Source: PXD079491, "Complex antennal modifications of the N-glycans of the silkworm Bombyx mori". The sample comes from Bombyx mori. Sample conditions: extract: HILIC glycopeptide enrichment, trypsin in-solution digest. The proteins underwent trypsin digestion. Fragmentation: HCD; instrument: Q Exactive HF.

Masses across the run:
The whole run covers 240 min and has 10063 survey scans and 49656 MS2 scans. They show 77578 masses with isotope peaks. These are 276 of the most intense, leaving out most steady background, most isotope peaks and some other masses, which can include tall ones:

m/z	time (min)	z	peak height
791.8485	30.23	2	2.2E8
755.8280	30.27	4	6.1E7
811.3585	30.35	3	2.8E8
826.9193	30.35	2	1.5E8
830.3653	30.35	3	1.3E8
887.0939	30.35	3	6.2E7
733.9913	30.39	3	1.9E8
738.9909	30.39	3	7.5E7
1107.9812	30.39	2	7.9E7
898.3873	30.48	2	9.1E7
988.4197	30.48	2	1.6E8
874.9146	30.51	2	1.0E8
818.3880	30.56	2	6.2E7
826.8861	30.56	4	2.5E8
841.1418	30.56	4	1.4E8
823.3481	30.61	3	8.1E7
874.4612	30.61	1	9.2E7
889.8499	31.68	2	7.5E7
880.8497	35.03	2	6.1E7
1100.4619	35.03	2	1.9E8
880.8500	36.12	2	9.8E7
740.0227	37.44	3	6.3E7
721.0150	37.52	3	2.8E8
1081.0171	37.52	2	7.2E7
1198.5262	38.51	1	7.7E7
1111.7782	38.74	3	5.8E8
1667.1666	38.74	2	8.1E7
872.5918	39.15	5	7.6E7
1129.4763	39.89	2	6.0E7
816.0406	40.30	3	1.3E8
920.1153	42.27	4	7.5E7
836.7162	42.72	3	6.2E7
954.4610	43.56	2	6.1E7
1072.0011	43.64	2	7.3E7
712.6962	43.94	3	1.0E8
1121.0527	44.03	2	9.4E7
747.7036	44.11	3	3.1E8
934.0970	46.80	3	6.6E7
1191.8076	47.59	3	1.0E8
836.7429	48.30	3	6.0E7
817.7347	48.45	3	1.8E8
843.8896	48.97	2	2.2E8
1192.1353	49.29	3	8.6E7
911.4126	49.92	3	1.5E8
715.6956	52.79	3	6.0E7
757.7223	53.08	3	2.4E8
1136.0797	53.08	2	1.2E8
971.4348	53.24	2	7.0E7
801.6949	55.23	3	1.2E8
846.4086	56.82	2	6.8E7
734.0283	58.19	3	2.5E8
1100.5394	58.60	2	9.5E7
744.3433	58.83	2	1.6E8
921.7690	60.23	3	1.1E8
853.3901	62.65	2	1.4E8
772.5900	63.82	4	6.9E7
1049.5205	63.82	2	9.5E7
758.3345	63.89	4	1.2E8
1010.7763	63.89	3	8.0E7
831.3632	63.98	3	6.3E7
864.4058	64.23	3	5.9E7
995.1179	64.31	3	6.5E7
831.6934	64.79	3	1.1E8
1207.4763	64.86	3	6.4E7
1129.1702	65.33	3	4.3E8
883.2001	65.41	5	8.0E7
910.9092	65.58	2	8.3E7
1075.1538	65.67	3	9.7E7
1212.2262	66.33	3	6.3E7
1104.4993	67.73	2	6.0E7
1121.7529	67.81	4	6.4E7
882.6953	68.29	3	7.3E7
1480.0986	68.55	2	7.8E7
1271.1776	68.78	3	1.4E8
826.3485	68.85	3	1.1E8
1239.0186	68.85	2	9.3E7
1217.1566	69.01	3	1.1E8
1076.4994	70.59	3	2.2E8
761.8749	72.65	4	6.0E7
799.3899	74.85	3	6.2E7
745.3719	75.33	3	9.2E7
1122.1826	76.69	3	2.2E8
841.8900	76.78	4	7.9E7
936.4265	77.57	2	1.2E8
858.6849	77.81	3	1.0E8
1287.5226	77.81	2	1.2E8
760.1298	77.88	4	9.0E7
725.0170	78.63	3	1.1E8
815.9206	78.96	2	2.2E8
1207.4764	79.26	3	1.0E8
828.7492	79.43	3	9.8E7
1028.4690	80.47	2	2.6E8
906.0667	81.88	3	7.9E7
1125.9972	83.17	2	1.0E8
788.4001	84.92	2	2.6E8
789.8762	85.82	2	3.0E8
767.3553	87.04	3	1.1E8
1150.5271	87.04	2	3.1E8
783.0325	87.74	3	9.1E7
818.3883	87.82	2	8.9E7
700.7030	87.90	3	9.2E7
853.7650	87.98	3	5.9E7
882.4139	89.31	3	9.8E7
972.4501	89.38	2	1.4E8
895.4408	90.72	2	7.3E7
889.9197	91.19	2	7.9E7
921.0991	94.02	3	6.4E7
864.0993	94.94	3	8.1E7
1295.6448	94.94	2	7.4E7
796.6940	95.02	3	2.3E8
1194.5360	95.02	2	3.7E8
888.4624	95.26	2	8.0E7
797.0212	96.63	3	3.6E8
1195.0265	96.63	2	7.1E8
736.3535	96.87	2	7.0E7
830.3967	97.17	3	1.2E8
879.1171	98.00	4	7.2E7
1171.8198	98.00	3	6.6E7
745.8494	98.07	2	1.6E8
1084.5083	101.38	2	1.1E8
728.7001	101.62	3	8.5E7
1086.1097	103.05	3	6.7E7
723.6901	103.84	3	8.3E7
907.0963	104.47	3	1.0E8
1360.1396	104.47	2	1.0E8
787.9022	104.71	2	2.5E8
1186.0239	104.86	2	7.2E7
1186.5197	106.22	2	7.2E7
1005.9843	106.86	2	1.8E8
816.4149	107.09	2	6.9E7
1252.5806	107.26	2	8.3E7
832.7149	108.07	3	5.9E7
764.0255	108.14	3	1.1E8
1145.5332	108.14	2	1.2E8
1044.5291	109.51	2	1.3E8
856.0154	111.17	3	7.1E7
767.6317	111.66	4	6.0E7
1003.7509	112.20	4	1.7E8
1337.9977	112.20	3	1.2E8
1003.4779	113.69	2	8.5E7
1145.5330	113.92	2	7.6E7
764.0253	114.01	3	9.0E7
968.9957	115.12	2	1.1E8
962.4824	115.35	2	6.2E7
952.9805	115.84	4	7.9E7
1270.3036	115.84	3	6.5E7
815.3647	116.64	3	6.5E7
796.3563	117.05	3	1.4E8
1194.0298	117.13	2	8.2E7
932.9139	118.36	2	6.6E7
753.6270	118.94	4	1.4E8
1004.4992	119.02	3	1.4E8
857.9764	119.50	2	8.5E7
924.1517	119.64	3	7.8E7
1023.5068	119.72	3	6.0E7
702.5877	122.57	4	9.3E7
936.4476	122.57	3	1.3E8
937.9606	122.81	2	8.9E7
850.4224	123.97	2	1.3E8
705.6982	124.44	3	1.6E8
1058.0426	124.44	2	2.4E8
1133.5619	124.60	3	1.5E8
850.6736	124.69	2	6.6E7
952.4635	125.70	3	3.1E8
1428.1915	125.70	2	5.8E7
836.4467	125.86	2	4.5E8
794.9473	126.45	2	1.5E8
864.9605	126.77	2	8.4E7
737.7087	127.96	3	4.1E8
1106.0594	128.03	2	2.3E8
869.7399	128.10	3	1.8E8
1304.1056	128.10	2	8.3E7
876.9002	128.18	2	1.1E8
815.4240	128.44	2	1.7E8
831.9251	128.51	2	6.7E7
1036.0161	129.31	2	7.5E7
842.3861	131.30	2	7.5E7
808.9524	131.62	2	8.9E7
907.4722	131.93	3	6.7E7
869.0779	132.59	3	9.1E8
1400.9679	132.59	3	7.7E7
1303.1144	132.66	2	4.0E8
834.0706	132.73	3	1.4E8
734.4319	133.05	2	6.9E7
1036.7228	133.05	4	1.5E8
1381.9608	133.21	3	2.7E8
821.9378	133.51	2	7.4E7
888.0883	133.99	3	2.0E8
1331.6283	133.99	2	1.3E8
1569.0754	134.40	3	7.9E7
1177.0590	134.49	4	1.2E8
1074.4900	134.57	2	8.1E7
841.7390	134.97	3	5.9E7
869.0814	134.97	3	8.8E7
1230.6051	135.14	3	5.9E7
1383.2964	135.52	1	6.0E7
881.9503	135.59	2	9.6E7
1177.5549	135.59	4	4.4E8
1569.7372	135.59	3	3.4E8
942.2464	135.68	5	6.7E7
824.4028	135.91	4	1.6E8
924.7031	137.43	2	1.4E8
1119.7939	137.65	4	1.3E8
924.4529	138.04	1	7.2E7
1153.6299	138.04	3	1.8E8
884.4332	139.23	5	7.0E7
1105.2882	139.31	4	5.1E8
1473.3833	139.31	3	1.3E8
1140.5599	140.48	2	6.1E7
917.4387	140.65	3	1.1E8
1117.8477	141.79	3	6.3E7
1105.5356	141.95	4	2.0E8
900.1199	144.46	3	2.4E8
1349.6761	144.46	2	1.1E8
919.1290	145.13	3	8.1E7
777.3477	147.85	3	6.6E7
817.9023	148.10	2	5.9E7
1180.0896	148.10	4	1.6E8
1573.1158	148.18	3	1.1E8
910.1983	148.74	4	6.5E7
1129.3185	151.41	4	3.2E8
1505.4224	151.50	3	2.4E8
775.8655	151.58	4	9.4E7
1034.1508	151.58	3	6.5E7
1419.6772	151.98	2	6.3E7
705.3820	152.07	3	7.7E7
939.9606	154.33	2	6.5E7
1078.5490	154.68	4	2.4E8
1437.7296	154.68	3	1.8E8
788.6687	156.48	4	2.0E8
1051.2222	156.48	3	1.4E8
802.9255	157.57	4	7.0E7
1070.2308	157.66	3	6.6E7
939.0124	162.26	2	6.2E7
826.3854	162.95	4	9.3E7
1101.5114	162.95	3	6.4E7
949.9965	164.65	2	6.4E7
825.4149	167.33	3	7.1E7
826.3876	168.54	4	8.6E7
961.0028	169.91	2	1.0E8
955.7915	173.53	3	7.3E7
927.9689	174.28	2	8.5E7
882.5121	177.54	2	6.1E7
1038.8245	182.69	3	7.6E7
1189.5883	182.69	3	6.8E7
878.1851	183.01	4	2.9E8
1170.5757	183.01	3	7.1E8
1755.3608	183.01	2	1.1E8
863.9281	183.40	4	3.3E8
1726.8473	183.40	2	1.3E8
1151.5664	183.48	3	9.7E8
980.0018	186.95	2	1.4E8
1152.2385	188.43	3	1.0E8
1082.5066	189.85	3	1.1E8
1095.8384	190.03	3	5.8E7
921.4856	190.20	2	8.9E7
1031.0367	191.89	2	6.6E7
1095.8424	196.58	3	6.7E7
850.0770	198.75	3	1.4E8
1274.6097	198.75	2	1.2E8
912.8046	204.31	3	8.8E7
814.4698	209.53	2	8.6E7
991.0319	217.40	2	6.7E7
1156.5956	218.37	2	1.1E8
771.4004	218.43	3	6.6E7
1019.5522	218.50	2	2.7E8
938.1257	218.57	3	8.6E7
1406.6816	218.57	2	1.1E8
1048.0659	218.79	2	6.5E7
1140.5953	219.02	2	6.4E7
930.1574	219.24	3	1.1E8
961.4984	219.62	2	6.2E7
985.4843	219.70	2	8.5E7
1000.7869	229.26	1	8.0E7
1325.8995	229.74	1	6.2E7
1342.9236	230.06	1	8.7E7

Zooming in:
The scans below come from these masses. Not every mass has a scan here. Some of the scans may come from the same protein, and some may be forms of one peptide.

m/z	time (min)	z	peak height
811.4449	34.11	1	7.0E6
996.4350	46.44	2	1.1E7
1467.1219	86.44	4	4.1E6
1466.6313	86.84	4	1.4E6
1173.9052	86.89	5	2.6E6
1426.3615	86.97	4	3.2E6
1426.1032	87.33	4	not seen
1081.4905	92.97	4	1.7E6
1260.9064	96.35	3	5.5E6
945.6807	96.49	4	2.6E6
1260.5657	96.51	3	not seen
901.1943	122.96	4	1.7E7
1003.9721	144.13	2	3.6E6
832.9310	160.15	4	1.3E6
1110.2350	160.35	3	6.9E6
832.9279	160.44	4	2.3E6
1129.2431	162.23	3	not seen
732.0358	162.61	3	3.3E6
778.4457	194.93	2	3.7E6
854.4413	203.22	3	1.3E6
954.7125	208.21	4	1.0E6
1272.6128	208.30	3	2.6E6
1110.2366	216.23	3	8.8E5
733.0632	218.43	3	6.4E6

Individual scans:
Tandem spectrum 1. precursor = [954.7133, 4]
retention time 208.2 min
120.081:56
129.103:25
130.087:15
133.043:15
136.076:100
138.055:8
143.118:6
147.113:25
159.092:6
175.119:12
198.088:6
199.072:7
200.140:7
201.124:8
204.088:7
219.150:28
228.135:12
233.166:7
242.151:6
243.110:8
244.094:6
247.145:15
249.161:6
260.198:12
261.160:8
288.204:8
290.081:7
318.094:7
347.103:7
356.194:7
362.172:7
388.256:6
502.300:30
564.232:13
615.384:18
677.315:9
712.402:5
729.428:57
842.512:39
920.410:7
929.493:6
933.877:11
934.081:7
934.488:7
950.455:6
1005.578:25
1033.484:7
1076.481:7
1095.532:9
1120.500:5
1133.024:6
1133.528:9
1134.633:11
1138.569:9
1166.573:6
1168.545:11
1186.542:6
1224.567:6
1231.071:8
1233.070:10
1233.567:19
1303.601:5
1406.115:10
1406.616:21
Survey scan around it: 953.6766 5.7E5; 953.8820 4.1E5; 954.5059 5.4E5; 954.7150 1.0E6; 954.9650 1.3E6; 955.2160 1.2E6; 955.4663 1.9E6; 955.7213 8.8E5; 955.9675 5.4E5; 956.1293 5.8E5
Best match: FVDSDIKDLSTELC[Carbamidomethyl]YHVELAEGC[Carbamidomethyl]EYLNINQIK
Reliability: 99%
Protein: Phosphoribosylformylglycinamidine synthase (A0A8R1WNH8)
Explained peaks: {"120.081": "F immonium", "129.103": "y1-18", "130.087": "y1-17", "133.043": "C(cam) immonium", "136.076": "Y immonium", "147.113": "y1", "200.140": "int. LN-28", "201.124": "int. LS", "219.150": "a2", "228.135": "int. LN", "242.151": "int. QI", "243.110": "int. NQ", "247.145": "b2", "260.198": "y2", "290.081": "int. C[Carbamidomethyl]E", "318.094": "int. DSD", "347.103": "int. EGC[Carbamidomethyl]", "356.194": "int. INQ", "362.172": "b3", "388.256": "y3", "502.300": "y4", "564.232": "b5", "615.384": "y5", "677.315": "b6", "712.402": "y6-17", "729.428": "y6", "842.512": "y7", "950.455": "prec-17^4", "1005.578": "y8", "1224.567": "b21-17^2"}

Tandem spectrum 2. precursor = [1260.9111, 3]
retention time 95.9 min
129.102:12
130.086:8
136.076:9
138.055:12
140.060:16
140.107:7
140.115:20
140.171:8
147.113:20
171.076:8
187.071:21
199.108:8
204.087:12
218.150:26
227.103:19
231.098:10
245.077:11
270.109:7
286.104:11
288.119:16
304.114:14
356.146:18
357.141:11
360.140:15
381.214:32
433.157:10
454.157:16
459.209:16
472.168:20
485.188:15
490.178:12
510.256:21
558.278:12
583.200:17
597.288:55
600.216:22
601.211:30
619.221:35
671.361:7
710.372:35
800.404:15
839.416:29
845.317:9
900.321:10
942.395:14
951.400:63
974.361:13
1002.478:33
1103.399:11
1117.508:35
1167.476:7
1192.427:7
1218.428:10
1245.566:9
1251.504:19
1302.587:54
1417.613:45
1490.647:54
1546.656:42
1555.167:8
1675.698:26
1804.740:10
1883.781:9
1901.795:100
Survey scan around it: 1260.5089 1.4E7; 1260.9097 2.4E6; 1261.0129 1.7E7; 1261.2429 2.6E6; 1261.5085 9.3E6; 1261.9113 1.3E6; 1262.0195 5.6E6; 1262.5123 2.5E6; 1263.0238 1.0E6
Best match: TEEVVIEPPENPETQEEAPQDDSGADDKPEEEVK picked at isotope +1
Reliability: 60%
Protein: Hypoxia up-regulated protein 1 (101746297, A0A1L6UW57), if the peptide is right
Explained peaks: {"129.102": "y1-18", "130.086": "y1-17", "147.113": "y1", "231.098": "b2", "360.140": "b3", "459.209": "b4", "558.278": "b5", "671.361": "b6", "800.404": "b7", "1490.647": "y27^2", "1546.656": "y28-17^2", "1555.167": "y28^2"}

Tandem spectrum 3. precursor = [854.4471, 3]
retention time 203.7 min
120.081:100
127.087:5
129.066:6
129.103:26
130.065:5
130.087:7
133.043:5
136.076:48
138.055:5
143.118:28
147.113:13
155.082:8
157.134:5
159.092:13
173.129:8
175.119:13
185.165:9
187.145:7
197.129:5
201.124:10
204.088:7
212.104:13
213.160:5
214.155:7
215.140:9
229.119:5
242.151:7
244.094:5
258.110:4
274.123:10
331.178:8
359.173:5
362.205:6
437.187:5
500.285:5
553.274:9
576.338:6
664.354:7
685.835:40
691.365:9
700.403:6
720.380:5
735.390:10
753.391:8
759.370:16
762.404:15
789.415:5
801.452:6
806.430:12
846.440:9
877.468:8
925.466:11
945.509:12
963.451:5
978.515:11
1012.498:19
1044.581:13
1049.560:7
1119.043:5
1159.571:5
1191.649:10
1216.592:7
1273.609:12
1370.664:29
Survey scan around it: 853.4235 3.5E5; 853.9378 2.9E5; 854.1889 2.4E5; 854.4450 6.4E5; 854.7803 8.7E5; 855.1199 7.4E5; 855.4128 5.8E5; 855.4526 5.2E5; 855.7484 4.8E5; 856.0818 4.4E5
Best match: ITLDAFQGVVFPGGFSYADTLGSAK
Reliability: 99%
Protein: Phosphoribosylformylglycinamidine synthase (A0A8R1WNH8)
Explained peaks: {"120.081": "F immonium", "127.087": "int. PG-28", "129.103": "y1-18", "130.087": "y1-17", "136.076": "Y immonium", "147.113": "y1", "155.082": "int. PG", "187.145": "a2", "197.129": "b2-18", "201.124": "y2-17", "212.104": "int. PGG", "215.140": "b2", "229.119": "int. LD", "359.173": "int. FPGG", "362.205": "y4", "576.338": "y6", "685.835": "y14^2", "691.365": "y7", "759.370": "y15^2", "762.404": "y8", "789.415": "b7", "846.440": "b8", "925.466": "y9", "945.509": "b9", "1012.498": "y10", "1044.581": "b10", "1159.571": "y11", "1191.649": "b11", "1216.592": "y12", "1273.609": "y13", "1370.664": "y14"}

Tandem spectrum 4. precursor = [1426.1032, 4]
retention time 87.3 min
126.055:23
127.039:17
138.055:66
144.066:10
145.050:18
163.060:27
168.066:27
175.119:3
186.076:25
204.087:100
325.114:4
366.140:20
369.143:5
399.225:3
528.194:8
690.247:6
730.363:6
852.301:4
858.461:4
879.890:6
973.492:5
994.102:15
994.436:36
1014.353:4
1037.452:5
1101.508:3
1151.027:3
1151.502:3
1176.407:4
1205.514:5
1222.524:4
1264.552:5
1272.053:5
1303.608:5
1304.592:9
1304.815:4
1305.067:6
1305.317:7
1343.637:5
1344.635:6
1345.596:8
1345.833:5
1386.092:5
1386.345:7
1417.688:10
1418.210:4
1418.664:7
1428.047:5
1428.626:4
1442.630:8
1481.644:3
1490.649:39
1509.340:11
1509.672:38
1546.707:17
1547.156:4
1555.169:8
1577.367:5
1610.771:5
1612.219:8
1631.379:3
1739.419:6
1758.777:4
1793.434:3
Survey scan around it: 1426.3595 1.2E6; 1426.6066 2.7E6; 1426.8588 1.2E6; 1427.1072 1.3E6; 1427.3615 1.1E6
Best match: unassigned

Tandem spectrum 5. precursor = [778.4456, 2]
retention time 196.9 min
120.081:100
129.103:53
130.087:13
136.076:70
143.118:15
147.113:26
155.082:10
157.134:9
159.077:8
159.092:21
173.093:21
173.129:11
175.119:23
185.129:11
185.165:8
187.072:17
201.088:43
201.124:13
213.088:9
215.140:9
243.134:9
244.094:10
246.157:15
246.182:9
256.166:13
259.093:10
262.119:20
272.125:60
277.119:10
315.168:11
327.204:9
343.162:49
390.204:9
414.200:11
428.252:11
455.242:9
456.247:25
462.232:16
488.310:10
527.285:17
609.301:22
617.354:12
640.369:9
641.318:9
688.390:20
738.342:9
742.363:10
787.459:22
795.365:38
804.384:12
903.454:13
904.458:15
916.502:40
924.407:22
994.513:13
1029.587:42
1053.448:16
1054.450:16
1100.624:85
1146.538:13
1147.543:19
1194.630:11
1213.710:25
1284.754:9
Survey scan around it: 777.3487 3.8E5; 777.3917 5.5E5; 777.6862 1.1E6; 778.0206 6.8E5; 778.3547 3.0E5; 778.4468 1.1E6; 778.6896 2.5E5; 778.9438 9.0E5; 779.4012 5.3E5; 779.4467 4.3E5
Best match: AEAAIALEVAEEIVK
Reliability: 99%
Protein: F-ATPase delta subunit (100101165, Q1HQ34)
Explained peaks: {"129.103": "y1-18", "130.087": "y1-17", "147.113": "y1", "157.134": "int. AI-28", "173.093": "a2", "185.129": "int. AI", "201.088": "b2", "215.140": "int. LE-28", "243.134": "int. LE", "246.182": "y2", "256.166": "int. AAI", "259.093": "int. EE", "272.125": "b3", "315.168": "a4", "327.204": "int. AAIA", "343.162": "b4", "428.252": "a5", "456.247": "b5", "488.310": "y4", "527.285": "b6", "617.354": "y5", "640.369": "b7", "688.390": "y6", "787.459": "y7", "916.502": "y8", "1029.587": "y9", "1100.624": "y10", "1213.710": "y11", "1284.754": "y12"}

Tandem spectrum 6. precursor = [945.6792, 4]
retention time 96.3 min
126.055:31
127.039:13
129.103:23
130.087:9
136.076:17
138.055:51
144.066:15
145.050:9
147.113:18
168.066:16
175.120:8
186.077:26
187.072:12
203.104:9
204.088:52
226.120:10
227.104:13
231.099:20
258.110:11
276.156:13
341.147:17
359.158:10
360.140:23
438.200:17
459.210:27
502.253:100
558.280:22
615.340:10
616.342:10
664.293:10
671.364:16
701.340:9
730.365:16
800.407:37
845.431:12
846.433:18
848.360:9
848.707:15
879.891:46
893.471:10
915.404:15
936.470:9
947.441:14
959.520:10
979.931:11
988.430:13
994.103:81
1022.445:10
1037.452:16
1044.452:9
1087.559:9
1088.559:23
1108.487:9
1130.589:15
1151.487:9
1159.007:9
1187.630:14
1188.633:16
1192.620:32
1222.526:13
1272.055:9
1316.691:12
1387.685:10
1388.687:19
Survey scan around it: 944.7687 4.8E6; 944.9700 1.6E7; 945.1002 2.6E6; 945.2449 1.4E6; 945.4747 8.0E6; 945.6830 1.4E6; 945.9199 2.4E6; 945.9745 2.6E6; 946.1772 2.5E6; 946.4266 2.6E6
Best match: TEEVVIEPPENPETQEEAPQDDSGADDKPEEEVK
Reliability: 90%
Protein: Hypoxia up-regulated protein 1 (101746297, A0A1L6UW57)
Explained peaks: {"129.103": "y1-18", "130.087": "y1-17", "147.113": "y1", "203.104": "a2", "231.099": "b2", "341.147": "int. PEN", "360.140": "b3", "438.200": "int. PPEN", "459.210": "b4", "558.280": "b5", "664.293": "int. PPENPE", "671.364": "b6", "730.365": "y6", "800.407": "b7", "879.891": "y16^2", "915.404": "y17^2", "979.931": "y18^2", "994.103": "y27^3", "1044.452": "y19^2", "1108.487": "y20^2", "1159.007": "y21^2", "1272.055": "y23^2"}
Likely also present: GEATSQQVEITEIPEEK, 2+, precursor 944.47. Ions: b2 187.072, b3 258.110, y2 276.156, b4 359.158, y4 502.253, y5 615.340, y7 845.431, y9 1087.559

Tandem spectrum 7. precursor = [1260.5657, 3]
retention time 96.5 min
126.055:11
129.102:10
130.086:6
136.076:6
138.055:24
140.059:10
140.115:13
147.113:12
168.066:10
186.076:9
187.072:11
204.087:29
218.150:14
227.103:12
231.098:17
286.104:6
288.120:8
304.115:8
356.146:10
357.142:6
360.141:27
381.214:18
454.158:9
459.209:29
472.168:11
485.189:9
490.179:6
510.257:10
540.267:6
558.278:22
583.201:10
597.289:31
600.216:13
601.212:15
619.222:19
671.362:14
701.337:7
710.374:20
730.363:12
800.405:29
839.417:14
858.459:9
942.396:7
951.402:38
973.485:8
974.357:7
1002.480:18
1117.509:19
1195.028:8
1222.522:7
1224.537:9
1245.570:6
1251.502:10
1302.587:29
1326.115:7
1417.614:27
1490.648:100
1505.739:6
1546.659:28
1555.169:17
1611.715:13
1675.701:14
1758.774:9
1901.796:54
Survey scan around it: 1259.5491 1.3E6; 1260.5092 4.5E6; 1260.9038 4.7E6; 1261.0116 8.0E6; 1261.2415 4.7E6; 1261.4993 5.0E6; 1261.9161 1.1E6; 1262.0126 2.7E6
Same neutral mass as scan 6, at another charge and at about the same time. The peaks in common include that scan's b2, b3, b4, b5, b6, b7, y1 and y6.
Best match: TEEVVIEPPENPETQEEAPQDDSGADDKPEEEVK
Reliability: 90%
Protein: Hypoxia up-regulated protein 1 (101746297, A0A1L6UW57)
Explained peaks: {"129.102": "y1-18", "130.086": "y1-17", "147.113": "y1", "231.098": "b2", "356.146": "int. PEE", "360.141": "b3", "459.209": "b4", "485.189": "int. PEEE", "540.267": "b5-18", "558.278": "b5", "671.362": "b6", "730.363": "y6", "800.405": "b7", "858.459": "y7", "973.485": "y8", "1490.648": "y27^2", "1546.659": "y28-17^2", "1555.169": "y28^2", "1611.715": "y29^2", "1758.774": "y16"}

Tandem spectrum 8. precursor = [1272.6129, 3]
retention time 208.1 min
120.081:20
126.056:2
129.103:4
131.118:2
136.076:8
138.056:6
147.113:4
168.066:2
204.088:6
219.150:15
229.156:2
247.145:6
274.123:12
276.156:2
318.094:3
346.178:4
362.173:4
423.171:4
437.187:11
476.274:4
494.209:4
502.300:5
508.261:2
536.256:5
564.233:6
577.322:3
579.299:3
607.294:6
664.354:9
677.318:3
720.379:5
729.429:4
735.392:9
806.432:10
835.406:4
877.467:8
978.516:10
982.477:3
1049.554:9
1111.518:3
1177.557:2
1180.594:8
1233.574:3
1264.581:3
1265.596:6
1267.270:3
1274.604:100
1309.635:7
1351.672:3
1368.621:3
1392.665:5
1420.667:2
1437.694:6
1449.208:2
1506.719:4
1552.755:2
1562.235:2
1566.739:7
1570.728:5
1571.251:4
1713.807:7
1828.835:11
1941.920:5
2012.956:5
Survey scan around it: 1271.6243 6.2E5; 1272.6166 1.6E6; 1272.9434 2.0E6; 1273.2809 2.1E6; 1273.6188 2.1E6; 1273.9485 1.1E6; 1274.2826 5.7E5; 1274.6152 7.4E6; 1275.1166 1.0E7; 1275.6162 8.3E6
The same neutral mass as scan 1, in a different charge state and at about the same time. Recurring here: that scan's b2, b3, b5, b6, y1, y4 and y6.
Best match: FVDSDIKDLSTELC[Carbamidomethyl]YHVELAEGC[Carbamidomethyl]EYLNINQIK
Reliability: 90%
Protein: Phosphoribosylformylglycinamidine synthase (A0A8R1WNH8)
Explained peaks: {"120.081": "F immonium", "129.103": "y1-18", "136.076": "Y immonium", "147.113": "y1", "219.150": "a2", "247.145": "b2", "362.173": "b3", "502.300": "y4", "508.261": "b9-18^2", "564.233": "b5", "677.318": "b6", "729.429": "y6", "1351.672": "y11"}

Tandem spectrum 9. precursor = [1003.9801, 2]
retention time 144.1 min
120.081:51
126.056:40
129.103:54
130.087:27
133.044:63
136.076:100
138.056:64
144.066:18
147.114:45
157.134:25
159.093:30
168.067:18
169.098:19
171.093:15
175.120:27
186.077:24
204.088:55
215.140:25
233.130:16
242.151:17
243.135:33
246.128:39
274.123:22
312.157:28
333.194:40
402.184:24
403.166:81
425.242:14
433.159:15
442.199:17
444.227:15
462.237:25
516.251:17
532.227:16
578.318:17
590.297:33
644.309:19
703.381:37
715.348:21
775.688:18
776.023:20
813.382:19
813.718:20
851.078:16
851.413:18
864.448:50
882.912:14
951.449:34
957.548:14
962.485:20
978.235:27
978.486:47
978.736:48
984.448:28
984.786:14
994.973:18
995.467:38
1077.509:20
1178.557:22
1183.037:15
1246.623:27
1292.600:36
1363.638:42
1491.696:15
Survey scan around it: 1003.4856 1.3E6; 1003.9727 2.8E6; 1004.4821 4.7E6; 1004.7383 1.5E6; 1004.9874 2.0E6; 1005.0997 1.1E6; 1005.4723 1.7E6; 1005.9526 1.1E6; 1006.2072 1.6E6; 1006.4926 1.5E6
Best match: LEC[Carbamidomethyl]LQANTDC[Carbamidomethyl]VLQEWK
Reliability: 99%
Protein: Phosphoribosylformylglycinamidine synthase (A0A8R1WNH8)
Explained peaks: {"129.103": "y1-18", "130.087": "y1-17", "133.044": "C(cam) immonium", "147.114": "y1", "159.093": "W immonium", "215.140": "a2", "243.135": "b2", "333.194": "y2", "402.184": "int. C[Carbamidomethyl]LQ", "403.166": "b3", "444.227": "y3-18", "462.237": "y3", "516.251": "b4", "590.297": "y4", "644.309": "b5", "703.381": "y5", "715.348": "b6", "882.912": "y14^2", "962.485": "y7", "994.973": "prec-18^2", "995.467": "prec-17^2", "1077.509": "y8", "1178.557": "y9", "1292.600": "y10", "1363.638": "y11", "1491.696": "y12"}

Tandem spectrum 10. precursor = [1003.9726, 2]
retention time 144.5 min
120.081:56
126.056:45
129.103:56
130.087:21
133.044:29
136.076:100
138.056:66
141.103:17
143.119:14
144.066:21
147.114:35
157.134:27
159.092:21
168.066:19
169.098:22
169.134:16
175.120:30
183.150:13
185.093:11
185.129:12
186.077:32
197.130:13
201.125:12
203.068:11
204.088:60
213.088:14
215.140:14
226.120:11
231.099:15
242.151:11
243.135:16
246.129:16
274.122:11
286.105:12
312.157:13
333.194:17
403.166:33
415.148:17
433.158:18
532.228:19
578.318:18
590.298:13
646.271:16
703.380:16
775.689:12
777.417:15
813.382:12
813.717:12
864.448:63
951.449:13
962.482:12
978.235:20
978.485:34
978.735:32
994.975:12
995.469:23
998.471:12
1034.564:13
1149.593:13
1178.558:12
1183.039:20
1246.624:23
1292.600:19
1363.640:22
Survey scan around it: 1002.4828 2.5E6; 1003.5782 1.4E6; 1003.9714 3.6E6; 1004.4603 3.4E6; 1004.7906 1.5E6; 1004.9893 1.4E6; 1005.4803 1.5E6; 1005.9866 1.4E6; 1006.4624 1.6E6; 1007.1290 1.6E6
The same precursor as scan 9 and at about the same time. Shared peaks include that scan's y1, y2, y4, y5, y7, y9, y10 and y11.
Best match: LEC[Carbamidomethyl]LQANTDC[Carbamidomethyl]VLQEWK
Reliability: 99%
Protein: Phosphoribosylformylglycinamidine synthase (A0A8R1WNH8)
Explained peaks: {"129.103": "y1-18", "130.087": "y1-17", "133.044": "C(cam) immonium", "147.114": "y1", "159.092": "W immonium", "215.140": "a2", "243.135": "b2", "333.194": "y2", "403.166": "b3", "590.298": "y4", "703.380": "y5", "962.482": "y7", "994.975": "prec-18^2", "995.469": "prec-17^2", "1178.558": "y9", "1292.600": "y10", "1363.640": "y11"}

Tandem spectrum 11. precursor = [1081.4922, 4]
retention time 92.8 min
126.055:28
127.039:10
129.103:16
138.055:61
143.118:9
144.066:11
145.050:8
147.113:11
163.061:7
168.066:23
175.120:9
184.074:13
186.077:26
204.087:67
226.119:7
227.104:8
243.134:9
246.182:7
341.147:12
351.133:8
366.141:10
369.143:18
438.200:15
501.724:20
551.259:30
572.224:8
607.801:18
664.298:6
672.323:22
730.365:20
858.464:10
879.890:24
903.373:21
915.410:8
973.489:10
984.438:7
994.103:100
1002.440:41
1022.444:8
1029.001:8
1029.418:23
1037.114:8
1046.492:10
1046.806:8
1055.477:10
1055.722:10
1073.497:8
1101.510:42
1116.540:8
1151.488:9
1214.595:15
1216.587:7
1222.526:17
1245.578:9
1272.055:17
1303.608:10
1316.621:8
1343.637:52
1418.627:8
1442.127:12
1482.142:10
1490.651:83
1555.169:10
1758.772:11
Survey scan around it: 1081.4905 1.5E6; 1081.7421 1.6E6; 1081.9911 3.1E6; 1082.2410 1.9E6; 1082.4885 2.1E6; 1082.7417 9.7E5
Against scan 6, this peptide measures about 543.25 Da heavier. The peaks in common include scan 6's y1, y6, y16^2, y17^2, y23^2 and y27^3. Moved by the same mass: that scan's b3 to 903.373 (b8 here), b4 to 1002.440 (b9 here), b5 to 1101.510 (b10 here), b6 to 1214.595 (b11 here), b7 to 1343.637 (b12 here).
Best match: DADNKTEEVVIEPPENPETQEEAPQDDSGADDKPEEEVK
Reliability: 90%
Protein: Hypoxia up-regulated protein 1 (101746297, A0A1L6UW57)
Explained peaks: {"129.103": "y1-18", "147.113": "y1", "226.119": "int. PQ", "227.104": "int. EP", "243.134": "int. IE", "246.182": "y2", "341.147": "int. PEN", "438.200": "int. PPEN", "501.724": "b9^2", "551.259": "b10^2", "607.801": "b11^2", "664.298": "int. PPENPE", "672.323": "b12^2", "730.365": "y6", "858.464": "y7", "879.890": "y16^2", "903.373": "b8", "915.410": "y17^2", "973.489": "y8", "984.438": "b9-18", "994.103": "y27^3", "1002.440": "b9", "1037.114": "y28^3", "1101.510": "b10", "1214.595": "b11", "1272.055": "y23^2", "1303.608": "y12", "1343.637": "b12", "1418.627": "y13", "1442.127": "y26^2", "1482.142": "y27-17^2", "1490.651": "y27^2", "1555.169": "y28^2", "1758.772": "y16"}

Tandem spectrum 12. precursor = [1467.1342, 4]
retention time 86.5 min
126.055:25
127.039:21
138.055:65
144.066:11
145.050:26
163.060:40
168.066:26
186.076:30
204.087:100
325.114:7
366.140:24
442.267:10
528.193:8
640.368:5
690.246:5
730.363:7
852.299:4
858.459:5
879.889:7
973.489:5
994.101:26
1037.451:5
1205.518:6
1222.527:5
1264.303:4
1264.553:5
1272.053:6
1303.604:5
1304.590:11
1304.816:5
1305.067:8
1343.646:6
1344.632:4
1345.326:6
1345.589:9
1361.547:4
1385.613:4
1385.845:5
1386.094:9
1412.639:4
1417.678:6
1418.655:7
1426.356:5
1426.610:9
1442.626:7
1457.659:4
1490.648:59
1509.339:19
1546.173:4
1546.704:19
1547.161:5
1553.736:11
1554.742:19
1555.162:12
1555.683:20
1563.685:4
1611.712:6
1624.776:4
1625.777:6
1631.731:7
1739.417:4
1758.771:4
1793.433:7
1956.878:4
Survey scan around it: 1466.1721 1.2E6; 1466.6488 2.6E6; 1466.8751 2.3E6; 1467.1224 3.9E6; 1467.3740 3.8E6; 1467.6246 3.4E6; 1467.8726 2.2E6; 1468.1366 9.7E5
Best match: none found

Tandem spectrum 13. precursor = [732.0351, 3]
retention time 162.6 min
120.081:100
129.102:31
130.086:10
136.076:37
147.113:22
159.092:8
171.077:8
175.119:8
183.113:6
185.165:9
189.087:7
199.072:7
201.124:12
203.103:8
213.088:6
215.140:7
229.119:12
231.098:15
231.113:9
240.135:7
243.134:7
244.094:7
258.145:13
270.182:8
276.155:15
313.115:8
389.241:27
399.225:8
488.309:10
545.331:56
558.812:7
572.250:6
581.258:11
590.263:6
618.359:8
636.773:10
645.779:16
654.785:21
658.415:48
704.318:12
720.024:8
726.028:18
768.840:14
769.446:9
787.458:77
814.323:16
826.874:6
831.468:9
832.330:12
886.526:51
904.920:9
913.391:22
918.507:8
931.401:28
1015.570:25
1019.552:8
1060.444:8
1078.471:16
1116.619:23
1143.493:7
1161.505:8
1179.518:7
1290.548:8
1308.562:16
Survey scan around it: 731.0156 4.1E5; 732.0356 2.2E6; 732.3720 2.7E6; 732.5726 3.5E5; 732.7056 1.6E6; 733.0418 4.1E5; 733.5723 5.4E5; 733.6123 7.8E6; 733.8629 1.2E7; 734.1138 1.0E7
Best match: ESNEEKDVFTEVEIGVLEK
Reliability: 99%
Protein: Hypoxia up-regulated protein 1 (101746297, A0A1L6UW57)
Explained peaks: {"120.081": "F immonium", "129.102": "y1-18", "130.086": "y1-17", "147.113": "y1", "189.087": "a2", "199.072": "b2-18", "201.124": "int. EV-28", "203.103": "int. TE-28", "213.088": "int. TE-18", "215.140": "int. EI-28", "229.119": "int. EV", "231.098": "int. TE", "243.134": "int. EI", "244.094": "int. NE", "258.145": "y2-18", "270.182": "int. IGV", "276.155": "y2", "313.115": "b3-18", "389.241": "y3", "399.225": "int. VEIG", "488.309": "y4", "545.331": "y5", "558.812": "y10^2", "581.258": "b10-18^2", "590.263": "b10^2", "645.779": "b11-18^2", "654.785": "b11^2", "658.415": "y6", "704.318": "b12^2", "726.028": "prec-18^3", "768.840": "b13^2", "769.446": "y7-18", "787.458": "y7", "814.323": "b7-18", "832.330": "b7", "886.526": "y8", "913.391": "b8-18", "931.401": "b8", "1015.570": "y9", "1078.471": "b9", "1116.619": "y10", "1161.505": "b10-18", "1179.518": "b10", "1290.548": "b11-18", "1308.562": "b11"}

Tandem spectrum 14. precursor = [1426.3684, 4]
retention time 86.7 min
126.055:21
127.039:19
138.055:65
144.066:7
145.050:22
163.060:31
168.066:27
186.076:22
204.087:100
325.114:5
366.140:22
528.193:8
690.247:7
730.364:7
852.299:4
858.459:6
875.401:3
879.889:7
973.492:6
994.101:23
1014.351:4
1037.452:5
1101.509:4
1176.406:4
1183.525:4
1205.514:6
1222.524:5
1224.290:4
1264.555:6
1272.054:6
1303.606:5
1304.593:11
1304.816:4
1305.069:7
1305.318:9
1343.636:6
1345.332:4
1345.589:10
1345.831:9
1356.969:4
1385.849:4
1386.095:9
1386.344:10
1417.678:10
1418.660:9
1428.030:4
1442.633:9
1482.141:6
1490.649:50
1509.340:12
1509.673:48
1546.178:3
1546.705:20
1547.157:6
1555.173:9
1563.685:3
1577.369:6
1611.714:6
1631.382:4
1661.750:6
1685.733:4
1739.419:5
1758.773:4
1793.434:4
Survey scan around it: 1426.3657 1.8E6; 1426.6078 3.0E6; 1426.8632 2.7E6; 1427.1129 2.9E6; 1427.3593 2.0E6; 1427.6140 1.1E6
Best match: unassigned

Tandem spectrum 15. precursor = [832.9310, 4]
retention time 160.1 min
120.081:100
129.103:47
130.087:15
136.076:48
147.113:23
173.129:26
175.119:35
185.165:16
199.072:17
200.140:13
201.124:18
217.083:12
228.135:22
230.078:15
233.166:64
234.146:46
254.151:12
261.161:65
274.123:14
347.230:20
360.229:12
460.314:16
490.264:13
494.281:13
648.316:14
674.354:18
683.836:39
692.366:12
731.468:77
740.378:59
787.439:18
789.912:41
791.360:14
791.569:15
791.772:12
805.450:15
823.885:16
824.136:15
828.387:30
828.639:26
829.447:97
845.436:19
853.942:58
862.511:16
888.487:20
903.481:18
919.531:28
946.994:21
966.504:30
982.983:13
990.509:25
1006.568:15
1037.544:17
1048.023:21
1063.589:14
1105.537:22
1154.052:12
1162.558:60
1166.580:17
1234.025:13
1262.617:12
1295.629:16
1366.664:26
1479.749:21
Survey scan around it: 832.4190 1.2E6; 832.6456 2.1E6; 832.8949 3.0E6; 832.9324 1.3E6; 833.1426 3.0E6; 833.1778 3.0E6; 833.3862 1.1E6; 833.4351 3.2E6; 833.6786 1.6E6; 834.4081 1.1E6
Best match: IFVSSGTITVNDDSSVQVLAEEAHPLESIDR
Reliability: 99%
Protein: F-ATPase delta subunit (100101165, Q1HQ34)
Explained peaks: {"120.081": "F immonium", "173.129": "int. TV-28", "175.119": "y1", "200.140": "int. VQ-28", "201.124": "int. TV", "228.135": "int. VQ", "230.078": "int. ND", "233.166": "a2", "261.161": "b2", "360.229": "b3", "490.264": "y4", "648.316": "y11^2", "674.354": "b7-18", "683.836": "y12^2", "692.366": "b7", "740.378": "y13^2", "787.439": "b8-18", "789.912": "y14^2", "805.450": "b8", "829.447": "y7", "845.436": "y15-17^2", "853.942": "y15^2", "888.487": "b9-18", "903.481": "y16^2", "946.994": "y17^2", "966.504": "y8", "990.509": "y18^2", "1037.544": "y9", "1048.023": "y19^2", "1105.537": "y20^2", "1154.052": "y21-17^2", "1162.558": "y21^2", "1166.580": "y10", "1262.617": "y23^2", "1295.629": "y11", "1366.664": "y12", "1479.749": "y13"}
Likely also present: ESESC[Carbamidomethyl]DC[Carbamidomethyl]LQGFQLTHSLGGGTGSGMGTLLISK, 4+, precursor 832.64. Ions: y1 147.113, b2 217.083, y2 234.146, y3 347.230, y4 460.314, y7 731.468, y8 862.511, y9 919.531, y10 1006.568, y11 1063.589

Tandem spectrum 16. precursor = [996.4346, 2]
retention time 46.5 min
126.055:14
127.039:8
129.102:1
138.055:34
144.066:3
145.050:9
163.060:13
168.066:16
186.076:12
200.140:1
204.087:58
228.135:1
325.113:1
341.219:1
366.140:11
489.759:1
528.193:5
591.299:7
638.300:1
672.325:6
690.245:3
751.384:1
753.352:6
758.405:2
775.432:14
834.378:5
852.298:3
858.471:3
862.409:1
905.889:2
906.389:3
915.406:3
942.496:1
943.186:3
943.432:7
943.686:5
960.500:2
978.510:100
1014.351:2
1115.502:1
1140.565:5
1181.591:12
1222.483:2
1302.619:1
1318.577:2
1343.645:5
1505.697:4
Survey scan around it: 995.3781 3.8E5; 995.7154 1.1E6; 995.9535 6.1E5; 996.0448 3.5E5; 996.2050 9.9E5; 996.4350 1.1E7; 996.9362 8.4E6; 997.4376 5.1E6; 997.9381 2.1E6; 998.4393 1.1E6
Best match: NLLN[Glycan:HexNAc2Hex5]SSK
Reliability: 90%
Protein: Hypoxia up-regulated protein 1 (101746297, A0A1L6UW57)
Explained peaks: {"129.102": "y1-18", "138.055": "HexNAc fragment", "144.066": "HexNAc fragment", "168.066": "HexNAc-2H2O", "186.076": "HexNAc-H2O", "200.140": "a2", "204.087": "HexNAc", "228.135": "b2", "341.219": "b3", "366.140": "HexHexNAc", "489.759": "Y1^2", "528.193": "Hex2HexNAc", "591.299": "Y2^2", "672.325": "Y3^2", "753.352": "Y4^2", "775.432": "Y0", "834.378": "Y5^2", "978.510": "Y1", "1181.591": "Y2", "1343.645": "Y3", "1505.697": "Y4"}

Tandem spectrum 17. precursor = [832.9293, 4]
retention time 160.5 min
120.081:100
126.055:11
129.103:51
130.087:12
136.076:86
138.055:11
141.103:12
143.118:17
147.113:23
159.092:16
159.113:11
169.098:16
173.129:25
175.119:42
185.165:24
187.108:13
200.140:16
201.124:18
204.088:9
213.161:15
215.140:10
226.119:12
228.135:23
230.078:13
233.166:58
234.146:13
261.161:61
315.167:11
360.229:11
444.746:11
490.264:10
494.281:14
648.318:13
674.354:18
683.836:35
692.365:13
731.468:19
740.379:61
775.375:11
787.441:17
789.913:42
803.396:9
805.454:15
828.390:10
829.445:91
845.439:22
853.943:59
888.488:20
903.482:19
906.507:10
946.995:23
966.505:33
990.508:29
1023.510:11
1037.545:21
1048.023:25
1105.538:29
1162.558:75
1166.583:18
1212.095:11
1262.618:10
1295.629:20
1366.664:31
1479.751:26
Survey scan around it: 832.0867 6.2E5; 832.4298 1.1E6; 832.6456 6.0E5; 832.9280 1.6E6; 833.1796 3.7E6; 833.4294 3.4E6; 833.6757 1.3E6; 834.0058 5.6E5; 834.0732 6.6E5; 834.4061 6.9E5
Same precursor as scan 15 and at about the same time. The peaks in common include scan 15's y15^2, y16^2, y17^2, y18^2, y19^2, y20^2, y21^2 and y23^2.
Best match: IFVSSGTITVNDDSSVQVLAEEAHPLESIDR
Reliability: 99%
Protein: F-ATPase delta subunit (100101165, Q1HQ34)
Explained peaks: {"120.081": "F immonium", "159.113": "int. VS-28", "169.098": "int. VS-18", "173.129": "int. TV-28", "175.119": "y1", "185.165": "int. VL-28", "187.108": "int. VS", "200.140": "int. VQ-28", "201.124": "int. TV", "213.161": "int. VL", "215.140": "int. TI", "228.135": "int. VQ", "230.078": "int. ND", "233.166": "a2", "261.161": "b2", "315.167": "int. TVN", "360.229": "b3", "490.264": "y4", "648.318": "y11^2", "674.354": "b7-18", "683.836": "y12^2", "692.365": "b7", "740.379": "y13^2", "775.375": "y21^3", "787.441": "b8-18", "789.913": "y14^2", "805.454": "b8", "829.445": "y7", "853.943": "y15^2", "888.488": "b9-18", "903.482": "y16^2", "946.995": "y17^2", "966.505": "y8", "990.508": "y18^2", "1023.510": "y29^3", "1037.545": "y9", "1048.023": "y19^2", "1105.538": "y20^2", "1162.558": "y21^2", "1166.583": "y10", "1212.095": "y22^2", "1262.618": "y23^2", "1295.629": "y11", "1366.664": "y12", "1479.751": "y13"}

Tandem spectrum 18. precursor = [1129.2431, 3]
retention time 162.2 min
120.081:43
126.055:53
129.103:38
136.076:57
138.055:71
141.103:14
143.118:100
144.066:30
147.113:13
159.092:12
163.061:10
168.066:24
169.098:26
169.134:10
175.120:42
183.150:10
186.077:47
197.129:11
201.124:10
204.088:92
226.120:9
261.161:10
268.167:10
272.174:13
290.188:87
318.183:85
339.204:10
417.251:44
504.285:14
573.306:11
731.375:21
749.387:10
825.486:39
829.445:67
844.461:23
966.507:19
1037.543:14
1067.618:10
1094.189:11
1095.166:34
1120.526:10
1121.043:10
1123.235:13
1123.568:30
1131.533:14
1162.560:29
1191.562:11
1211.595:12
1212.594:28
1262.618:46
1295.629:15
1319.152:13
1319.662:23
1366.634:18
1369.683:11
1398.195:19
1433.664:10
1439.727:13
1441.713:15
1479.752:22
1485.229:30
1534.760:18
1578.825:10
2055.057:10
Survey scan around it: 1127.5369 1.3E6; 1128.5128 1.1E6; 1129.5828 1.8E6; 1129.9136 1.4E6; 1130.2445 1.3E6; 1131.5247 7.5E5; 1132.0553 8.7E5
Against scan 15, this peptide measures about 57.01 Da heavier. The peaks in common include scan 15's y1, y7, y8, y9, y11, y13, y21^2 and y23^2. Shifted by that mass: scan 15's b3 to 417.251, b7 to 749.387.
Best match: [Carbamidomethyl]-IFVSSGTITVNDDSSVQVLAEEAHPLESIDR
Reliability: 70%
Protein: F-ATPase delta subunit (100101165, Q1HQ34), if the peptide is right
Explained peaks: {"120.081": "F immonium", "143.118": "a1", "175.120": "y1", "201.124": "int. TV", "290.188": "a2", "318.183": "b2", "417.251": "b3", "504.285": "b4", "573.306": "b5-18", "731.375": "b7-18", "749.387": "b7", "829.445": "y7", "844.461": "b8-18", "966.507": "y8", "1037.543": "y9", "1123.235": "prec-18^3", "1123.568": "prec-17^3", "1162.560": "y21^2", "1262.618": "y23^2", "1295.629": "y11", "1319.152": "y24^2", "1319.662": "y24^2 iso1", "1369.683": "y25^2", "1398.195": "y26^2", "1439.727": "b27-18^2", "1441.713": "y27^2", "1479.752": "y13", "1485.229": "y28^2", "1534.760": "y29^2", "1578.825": "y14"}

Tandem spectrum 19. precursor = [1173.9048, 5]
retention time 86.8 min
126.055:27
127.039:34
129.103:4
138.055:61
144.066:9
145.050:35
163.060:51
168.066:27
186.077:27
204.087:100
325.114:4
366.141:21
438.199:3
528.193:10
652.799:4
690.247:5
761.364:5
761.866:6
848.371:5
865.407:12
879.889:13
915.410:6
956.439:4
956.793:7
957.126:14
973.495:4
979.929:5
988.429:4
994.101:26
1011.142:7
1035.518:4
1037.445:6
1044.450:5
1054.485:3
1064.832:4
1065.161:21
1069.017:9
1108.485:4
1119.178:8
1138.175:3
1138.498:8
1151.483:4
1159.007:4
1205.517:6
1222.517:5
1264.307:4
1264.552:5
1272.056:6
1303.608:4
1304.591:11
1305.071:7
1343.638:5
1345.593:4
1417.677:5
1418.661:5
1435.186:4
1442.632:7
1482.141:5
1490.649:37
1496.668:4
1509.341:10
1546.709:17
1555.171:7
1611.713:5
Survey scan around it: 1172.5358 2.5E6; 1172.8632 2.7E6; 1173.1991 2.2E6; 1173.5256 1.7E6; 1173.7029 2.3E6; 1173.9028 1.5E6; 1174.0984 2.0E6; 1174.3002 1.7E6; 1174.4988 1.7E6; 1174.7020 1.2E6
Best match: unassigned

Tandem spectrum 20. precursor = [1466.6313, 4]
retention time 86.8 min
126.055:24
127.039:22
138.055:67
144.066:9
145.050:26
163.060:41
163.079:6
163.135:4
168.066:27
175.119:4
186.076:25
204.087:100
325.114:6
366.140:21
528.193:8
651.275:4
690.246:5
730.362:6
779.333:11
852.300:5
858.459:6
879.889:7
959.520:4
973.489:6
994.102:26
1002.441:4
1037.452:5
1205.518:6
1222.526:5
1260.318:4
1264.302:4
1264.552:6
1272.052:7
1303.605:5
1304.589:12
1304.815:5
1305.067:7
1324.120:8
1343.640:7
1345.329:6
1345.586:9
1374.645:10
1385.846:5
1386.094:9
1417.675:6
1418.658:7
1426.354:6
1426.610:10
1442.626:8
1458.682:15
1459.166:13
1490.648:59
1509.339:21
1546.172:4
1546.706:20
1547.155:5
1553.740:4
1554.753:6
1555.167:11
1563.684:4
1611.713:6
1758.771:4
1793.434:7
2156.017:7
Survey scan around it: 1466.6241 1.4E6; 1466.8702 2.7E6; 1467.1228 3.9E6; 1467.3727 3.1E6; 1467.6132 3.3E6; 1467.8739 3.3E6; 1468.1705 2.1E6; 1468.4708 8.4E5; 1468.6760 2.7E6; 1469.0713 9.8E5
Best match: no confident match

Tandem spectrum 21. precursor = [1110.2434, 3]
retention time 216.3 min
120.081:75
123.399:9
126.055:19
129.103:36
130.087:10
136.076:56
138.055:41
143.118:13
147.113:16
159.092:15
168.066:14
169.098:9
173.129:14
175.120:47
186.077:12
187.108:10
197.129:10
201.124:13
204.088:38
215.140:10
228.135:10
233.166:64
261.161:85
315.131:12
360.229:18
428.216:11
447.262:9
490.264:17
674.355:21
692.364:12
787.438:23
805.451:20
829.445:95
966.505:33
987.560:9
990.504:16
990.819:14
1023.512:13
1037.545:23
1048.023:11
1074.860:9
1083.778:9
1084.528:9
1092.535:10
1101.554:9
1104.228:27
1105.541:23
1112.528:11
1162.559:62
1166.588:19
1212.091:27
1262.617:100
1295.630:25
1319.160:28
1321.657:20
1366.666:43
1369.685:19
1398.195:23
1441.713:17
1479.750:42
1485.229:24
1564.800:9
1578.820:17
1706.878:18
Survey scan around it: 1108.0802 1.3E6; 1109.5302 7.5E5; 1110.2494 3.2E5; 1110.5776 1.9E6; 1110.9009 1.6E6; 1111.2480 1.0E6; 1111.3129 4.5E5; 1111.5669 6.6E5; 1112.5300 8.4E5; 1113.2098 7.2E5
Same neutral mass as scan 15, at another charge, but 56 min later. The peaks in common include that scan's y11, y12, y13, y18^2, y19^2, y20^2, y21^2 and y23^2.
Best match: IFVSSGTITVNDDSSVQVLAEEAHPLESIDR
Reliability: 99%
Protein: F-ATPase delta subunit (100101165, Q1HQ34)
Explained peaks: {"120.081": "F immonium", "169.098": "int. VS-18", "173.129": "int. TV-28", "175.120": "y1", "187.108": "int. VS", "197.129": "int. TI-18", "201.124": "int. TV", "215.140": "int. TI", "228.135": "int. VQ", "233.166": "a2", "261.161": "b2", "360.229": "b3", "447.262": "b4", "490.264": "y4", "674.355": "b7-18", "692.364": "b7", "787.438": "b8-18", "805.451": "b8", "829.445": "y7", "966.505": "y8", "987.560": "b10-18", "990.504": "y18^2", "1023.512": "y29^3", "1037.545": "y9", "1048.023": "y19^2", "1104.228": "prec-18^3", "1105.541": "y20^2", "1162.559": "y21^2", "1166.588": "y10", "1212.091": "y22^2", "1262.617": "y23^2", "1295.630": "y11", "1319.160": "y24^2", "1366.666": "y12", "1369.685": "y25^2", "1398.195": "y26^2", "1441.713": "y27^2", "1479.750": "y13", "1485.229": "y28^2", "1578.820": "y14", "1706.878": "y15"}

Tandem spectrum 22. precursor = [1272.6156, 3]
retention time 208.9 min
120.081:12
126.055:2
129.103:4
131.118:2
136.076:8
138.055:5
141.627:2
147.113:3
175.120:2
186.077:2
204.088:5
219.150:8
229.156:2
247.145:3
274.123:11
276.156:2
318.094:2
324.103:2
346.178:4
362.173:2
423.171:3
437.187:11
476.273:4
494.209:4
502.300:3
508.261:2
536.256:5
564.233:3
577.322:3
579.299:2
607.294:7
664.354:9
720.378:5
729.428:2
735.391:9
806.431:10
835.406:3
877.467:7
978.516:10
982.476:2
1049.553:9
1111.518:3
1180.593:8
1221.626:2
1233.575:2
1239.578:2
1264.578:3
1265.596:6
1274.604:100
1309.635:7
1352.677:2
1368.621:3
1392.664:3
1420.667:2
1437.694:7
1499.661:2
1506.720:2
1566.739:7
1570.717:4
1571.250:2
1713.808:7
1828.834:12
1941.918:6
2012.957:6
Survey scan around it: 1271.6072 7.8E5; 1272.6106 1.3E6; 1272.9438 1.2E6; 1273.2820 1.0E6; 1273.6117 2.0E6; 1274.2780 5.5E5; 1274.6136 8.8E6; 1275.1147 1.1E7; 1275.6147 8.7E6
Same neutral mass as scan 1, at another charge. Shared peaks include that scan's b2, b3, b5, y1, y4 and y6.
Best match: FVDSDIKDLSTELC[Carbamidomethyl]YHVELAEGC[Carbamidomethyl]EYLNINQIK
Reliability: 60%
Protein: Phosphoribosylformylglycinamidine synthase (A0A8R1WNH8), if the peptide is right
Explained peaks: {"120.081": "F immonium", "129.103": "y1-18", "136.076": "Y immonium", "147.113": "y1", "219.150": "a2", "247.145": "b2", "362.173": "b3", "502.300": "y4", "508.261": "b9-18^2", "564.233": "b5", "729.428": "y6"}

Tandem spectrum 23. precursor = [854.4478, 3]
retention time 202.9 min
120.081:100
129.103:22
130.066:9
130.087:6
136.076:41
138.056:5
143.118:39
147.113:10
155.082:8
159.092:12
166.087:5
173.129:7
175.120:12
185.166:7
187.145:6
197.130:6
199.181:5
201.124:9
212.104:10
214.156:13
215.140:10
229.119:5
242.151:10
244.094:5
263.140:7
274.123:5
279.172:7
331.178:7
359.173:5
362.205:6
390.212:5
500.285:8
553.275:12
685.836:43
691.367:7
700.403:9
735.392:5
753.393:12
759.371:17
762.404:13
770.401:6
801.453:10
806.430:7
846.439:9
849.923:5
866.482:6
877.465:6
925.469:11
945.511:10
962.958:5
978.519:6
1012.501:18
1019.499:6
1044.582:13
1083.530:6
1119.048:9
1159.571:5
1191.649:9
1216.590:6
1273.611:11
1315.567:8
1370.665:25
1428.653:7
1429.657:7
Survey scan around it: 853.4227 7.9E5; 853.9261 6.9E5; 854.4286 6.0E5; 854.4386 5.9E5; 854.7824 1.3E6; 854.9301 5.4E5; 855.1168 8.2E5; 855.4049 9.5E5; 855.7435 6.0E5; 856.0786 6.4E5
Same precursor as scan 3. Shared peaks include that scan's y9, y10, y11, y12, y13, y14, y14^2 and y15^2.
Best match: ITLDAFQGVVFPGGFSYADTLGSAK
Reliability: 99%
Protein: Phosphoribosylformylglycinamidine synthase (A0A8R1WNH8)
Explained peaks: {"120.081": "F immonium", "129.103": "y1-18", "130.087": "y1-17", "136.076": "Y immonium", "147.113": "y1", "155.082": "int. PG", "187.145": "a2", "197.130": "b2-18", "201.124": "y2-17", "212.104": "int. PGG", "215.140": "b2", "229.119": "int. LD", "359.173": "int. FPGG", "362.205": "y4", "685.836": "y14^2", "691.367": "y7", "759.371": "y15^2", "762.404": "y8", "846.439": "b8", "849.923": "y17-17^2", "925.469": "y9", "945.511": "b9", "1012.501": "y10", "1044.582": "b10", "1159.571": "y11", "1191.649": "b11", "1216.590": "y12", "1273.611": "y13", "1370.665": "y14"}

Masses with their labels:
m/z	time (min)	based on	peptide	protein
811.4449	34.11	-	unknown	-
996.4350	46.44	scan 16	NLLN[Glycan:HexNAc2Hex5]SSK	Hypoxia up-regulated protein 1 (A0A1L6UW57)
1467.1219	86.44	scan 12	unknown	-
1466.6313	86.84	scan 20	unknown	-
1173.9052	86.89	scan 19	unknown	-
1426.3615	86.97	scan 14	unknown	-
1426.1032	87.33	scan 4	unknown	-
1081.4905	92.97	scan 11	DADNKTEEVVIEPPENPETQEEAPQDDSGADDKPEEEVK	Hypoxia up-regulated protein 1 (A0A1L6UW57)
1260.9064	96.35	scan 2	TEEVVIEPPENPETQEEAPQDDSGADDKPEEEVK picked at isotope +1 (uncertain)	Hypoxia up-regulated protein 1 (A0A1L6UW57), if the peptide is right
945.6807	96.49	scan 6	TEEVVIEPPENPETQEEAPQDDSGADDKPEEEVK	Hypoxia up-regulated protein 1 (A0A1L6UW57)
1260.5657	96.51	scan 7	TEEVVIEPPENPETQEEAPQDDSGADDKPEEEVK	Hypoxia up-regulated protein 1 (A0A1L6UW57)
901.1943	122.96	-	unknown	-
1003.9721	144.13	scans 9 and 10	LEC[Carbamidomethyl]LQANTDC[Carbamidomethyl]VLQEWK	Phosphoribosylformylglycinamidine synthase (A0A8R1WNH8)
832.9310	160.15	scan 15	IFVSSGTITVNDDSSVQVLAEEAHPLESIDR	F-ATPase delta subunit (Q1HQ34)
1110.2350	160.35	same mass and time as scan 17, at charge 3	IFVSSGTITVNDDSSVQVLAEEAHPLESIDR	F-ATPase delta subunit (Q1HQ34)
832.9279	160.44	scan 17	IFVSSGTITVNDDSSVQVLAEEAHPLESIDR	F-ATPase delta subunit (Q1HQ34)
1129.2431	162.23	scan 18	[Carbamidomethyl]-IFVSSGTITVNDDSSVQVLAEEAHPLESIDR (uncertain)	F-ATPase delta subunit (Q1HQ34), if the peptide is right
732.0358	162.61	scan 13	ESNEEKDVFTEVEIGVLEK	Hypoxia up-regulated protein 1 (A0A1L6UW57)
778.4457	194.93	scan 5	AEAAIALEVAEEIVK	F-ATPase delta subunit (Q1HQ34)
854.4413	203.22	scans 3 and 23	ITLDAFQGVVFPGGFSYADTLGSAK	Phosphoribosylformylglycinamidine synthase (A0A8R1WNH8)
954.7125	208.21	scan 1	FVDSDIKDLSTELC[Carbamidomethyl]YHVELAEGC[Carbamidomethyl]EYLNINQIK	Phosphoribosylformylglycinamidine synthase (A0A8R1WNH8)
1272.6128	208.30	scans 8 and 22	FVDSDIKDLSTELC[Carbamidomethyl]YHVELAEGC[Carbamidomethyl]EYLNINQIK	Phosphoribosylformylglycinamidine synthase (A0A8R1WNH8)
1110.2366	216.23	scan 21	IFVSSGTITVNDDSSVQVLAEEAHPLESIDR	F-ATPase delta subunit (Q1HQ34)
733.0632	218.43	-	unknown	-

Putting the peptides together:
- Scans 1, 3, 8, 9, 10 and 23: 3 peptides of Phosphoribosylformylglycinamidine synthase (A0A8R1WNH8). These scans cover residues 26-57, 1026-1041 and 1107-1131 of its 1340 residues. Scan 22 may belong here too.
- Scans 5, 15, 17 and 21: 2 peptides of F-ATPase delta subunit (100101165, Q1HQ34). These scans cover residues 89-119 and 143-157 of its 161 residues. Scan 18 may belong here too.
- Scans 6, 7, 11, 13 and 16: 4 peptides of Hypoxia up-regulated protein 1 (101746297, A0A1L6UW57). These scans cover residues 753-759, 771-789 and 851-889 of its 914 residues. Scan 2 may belong here too.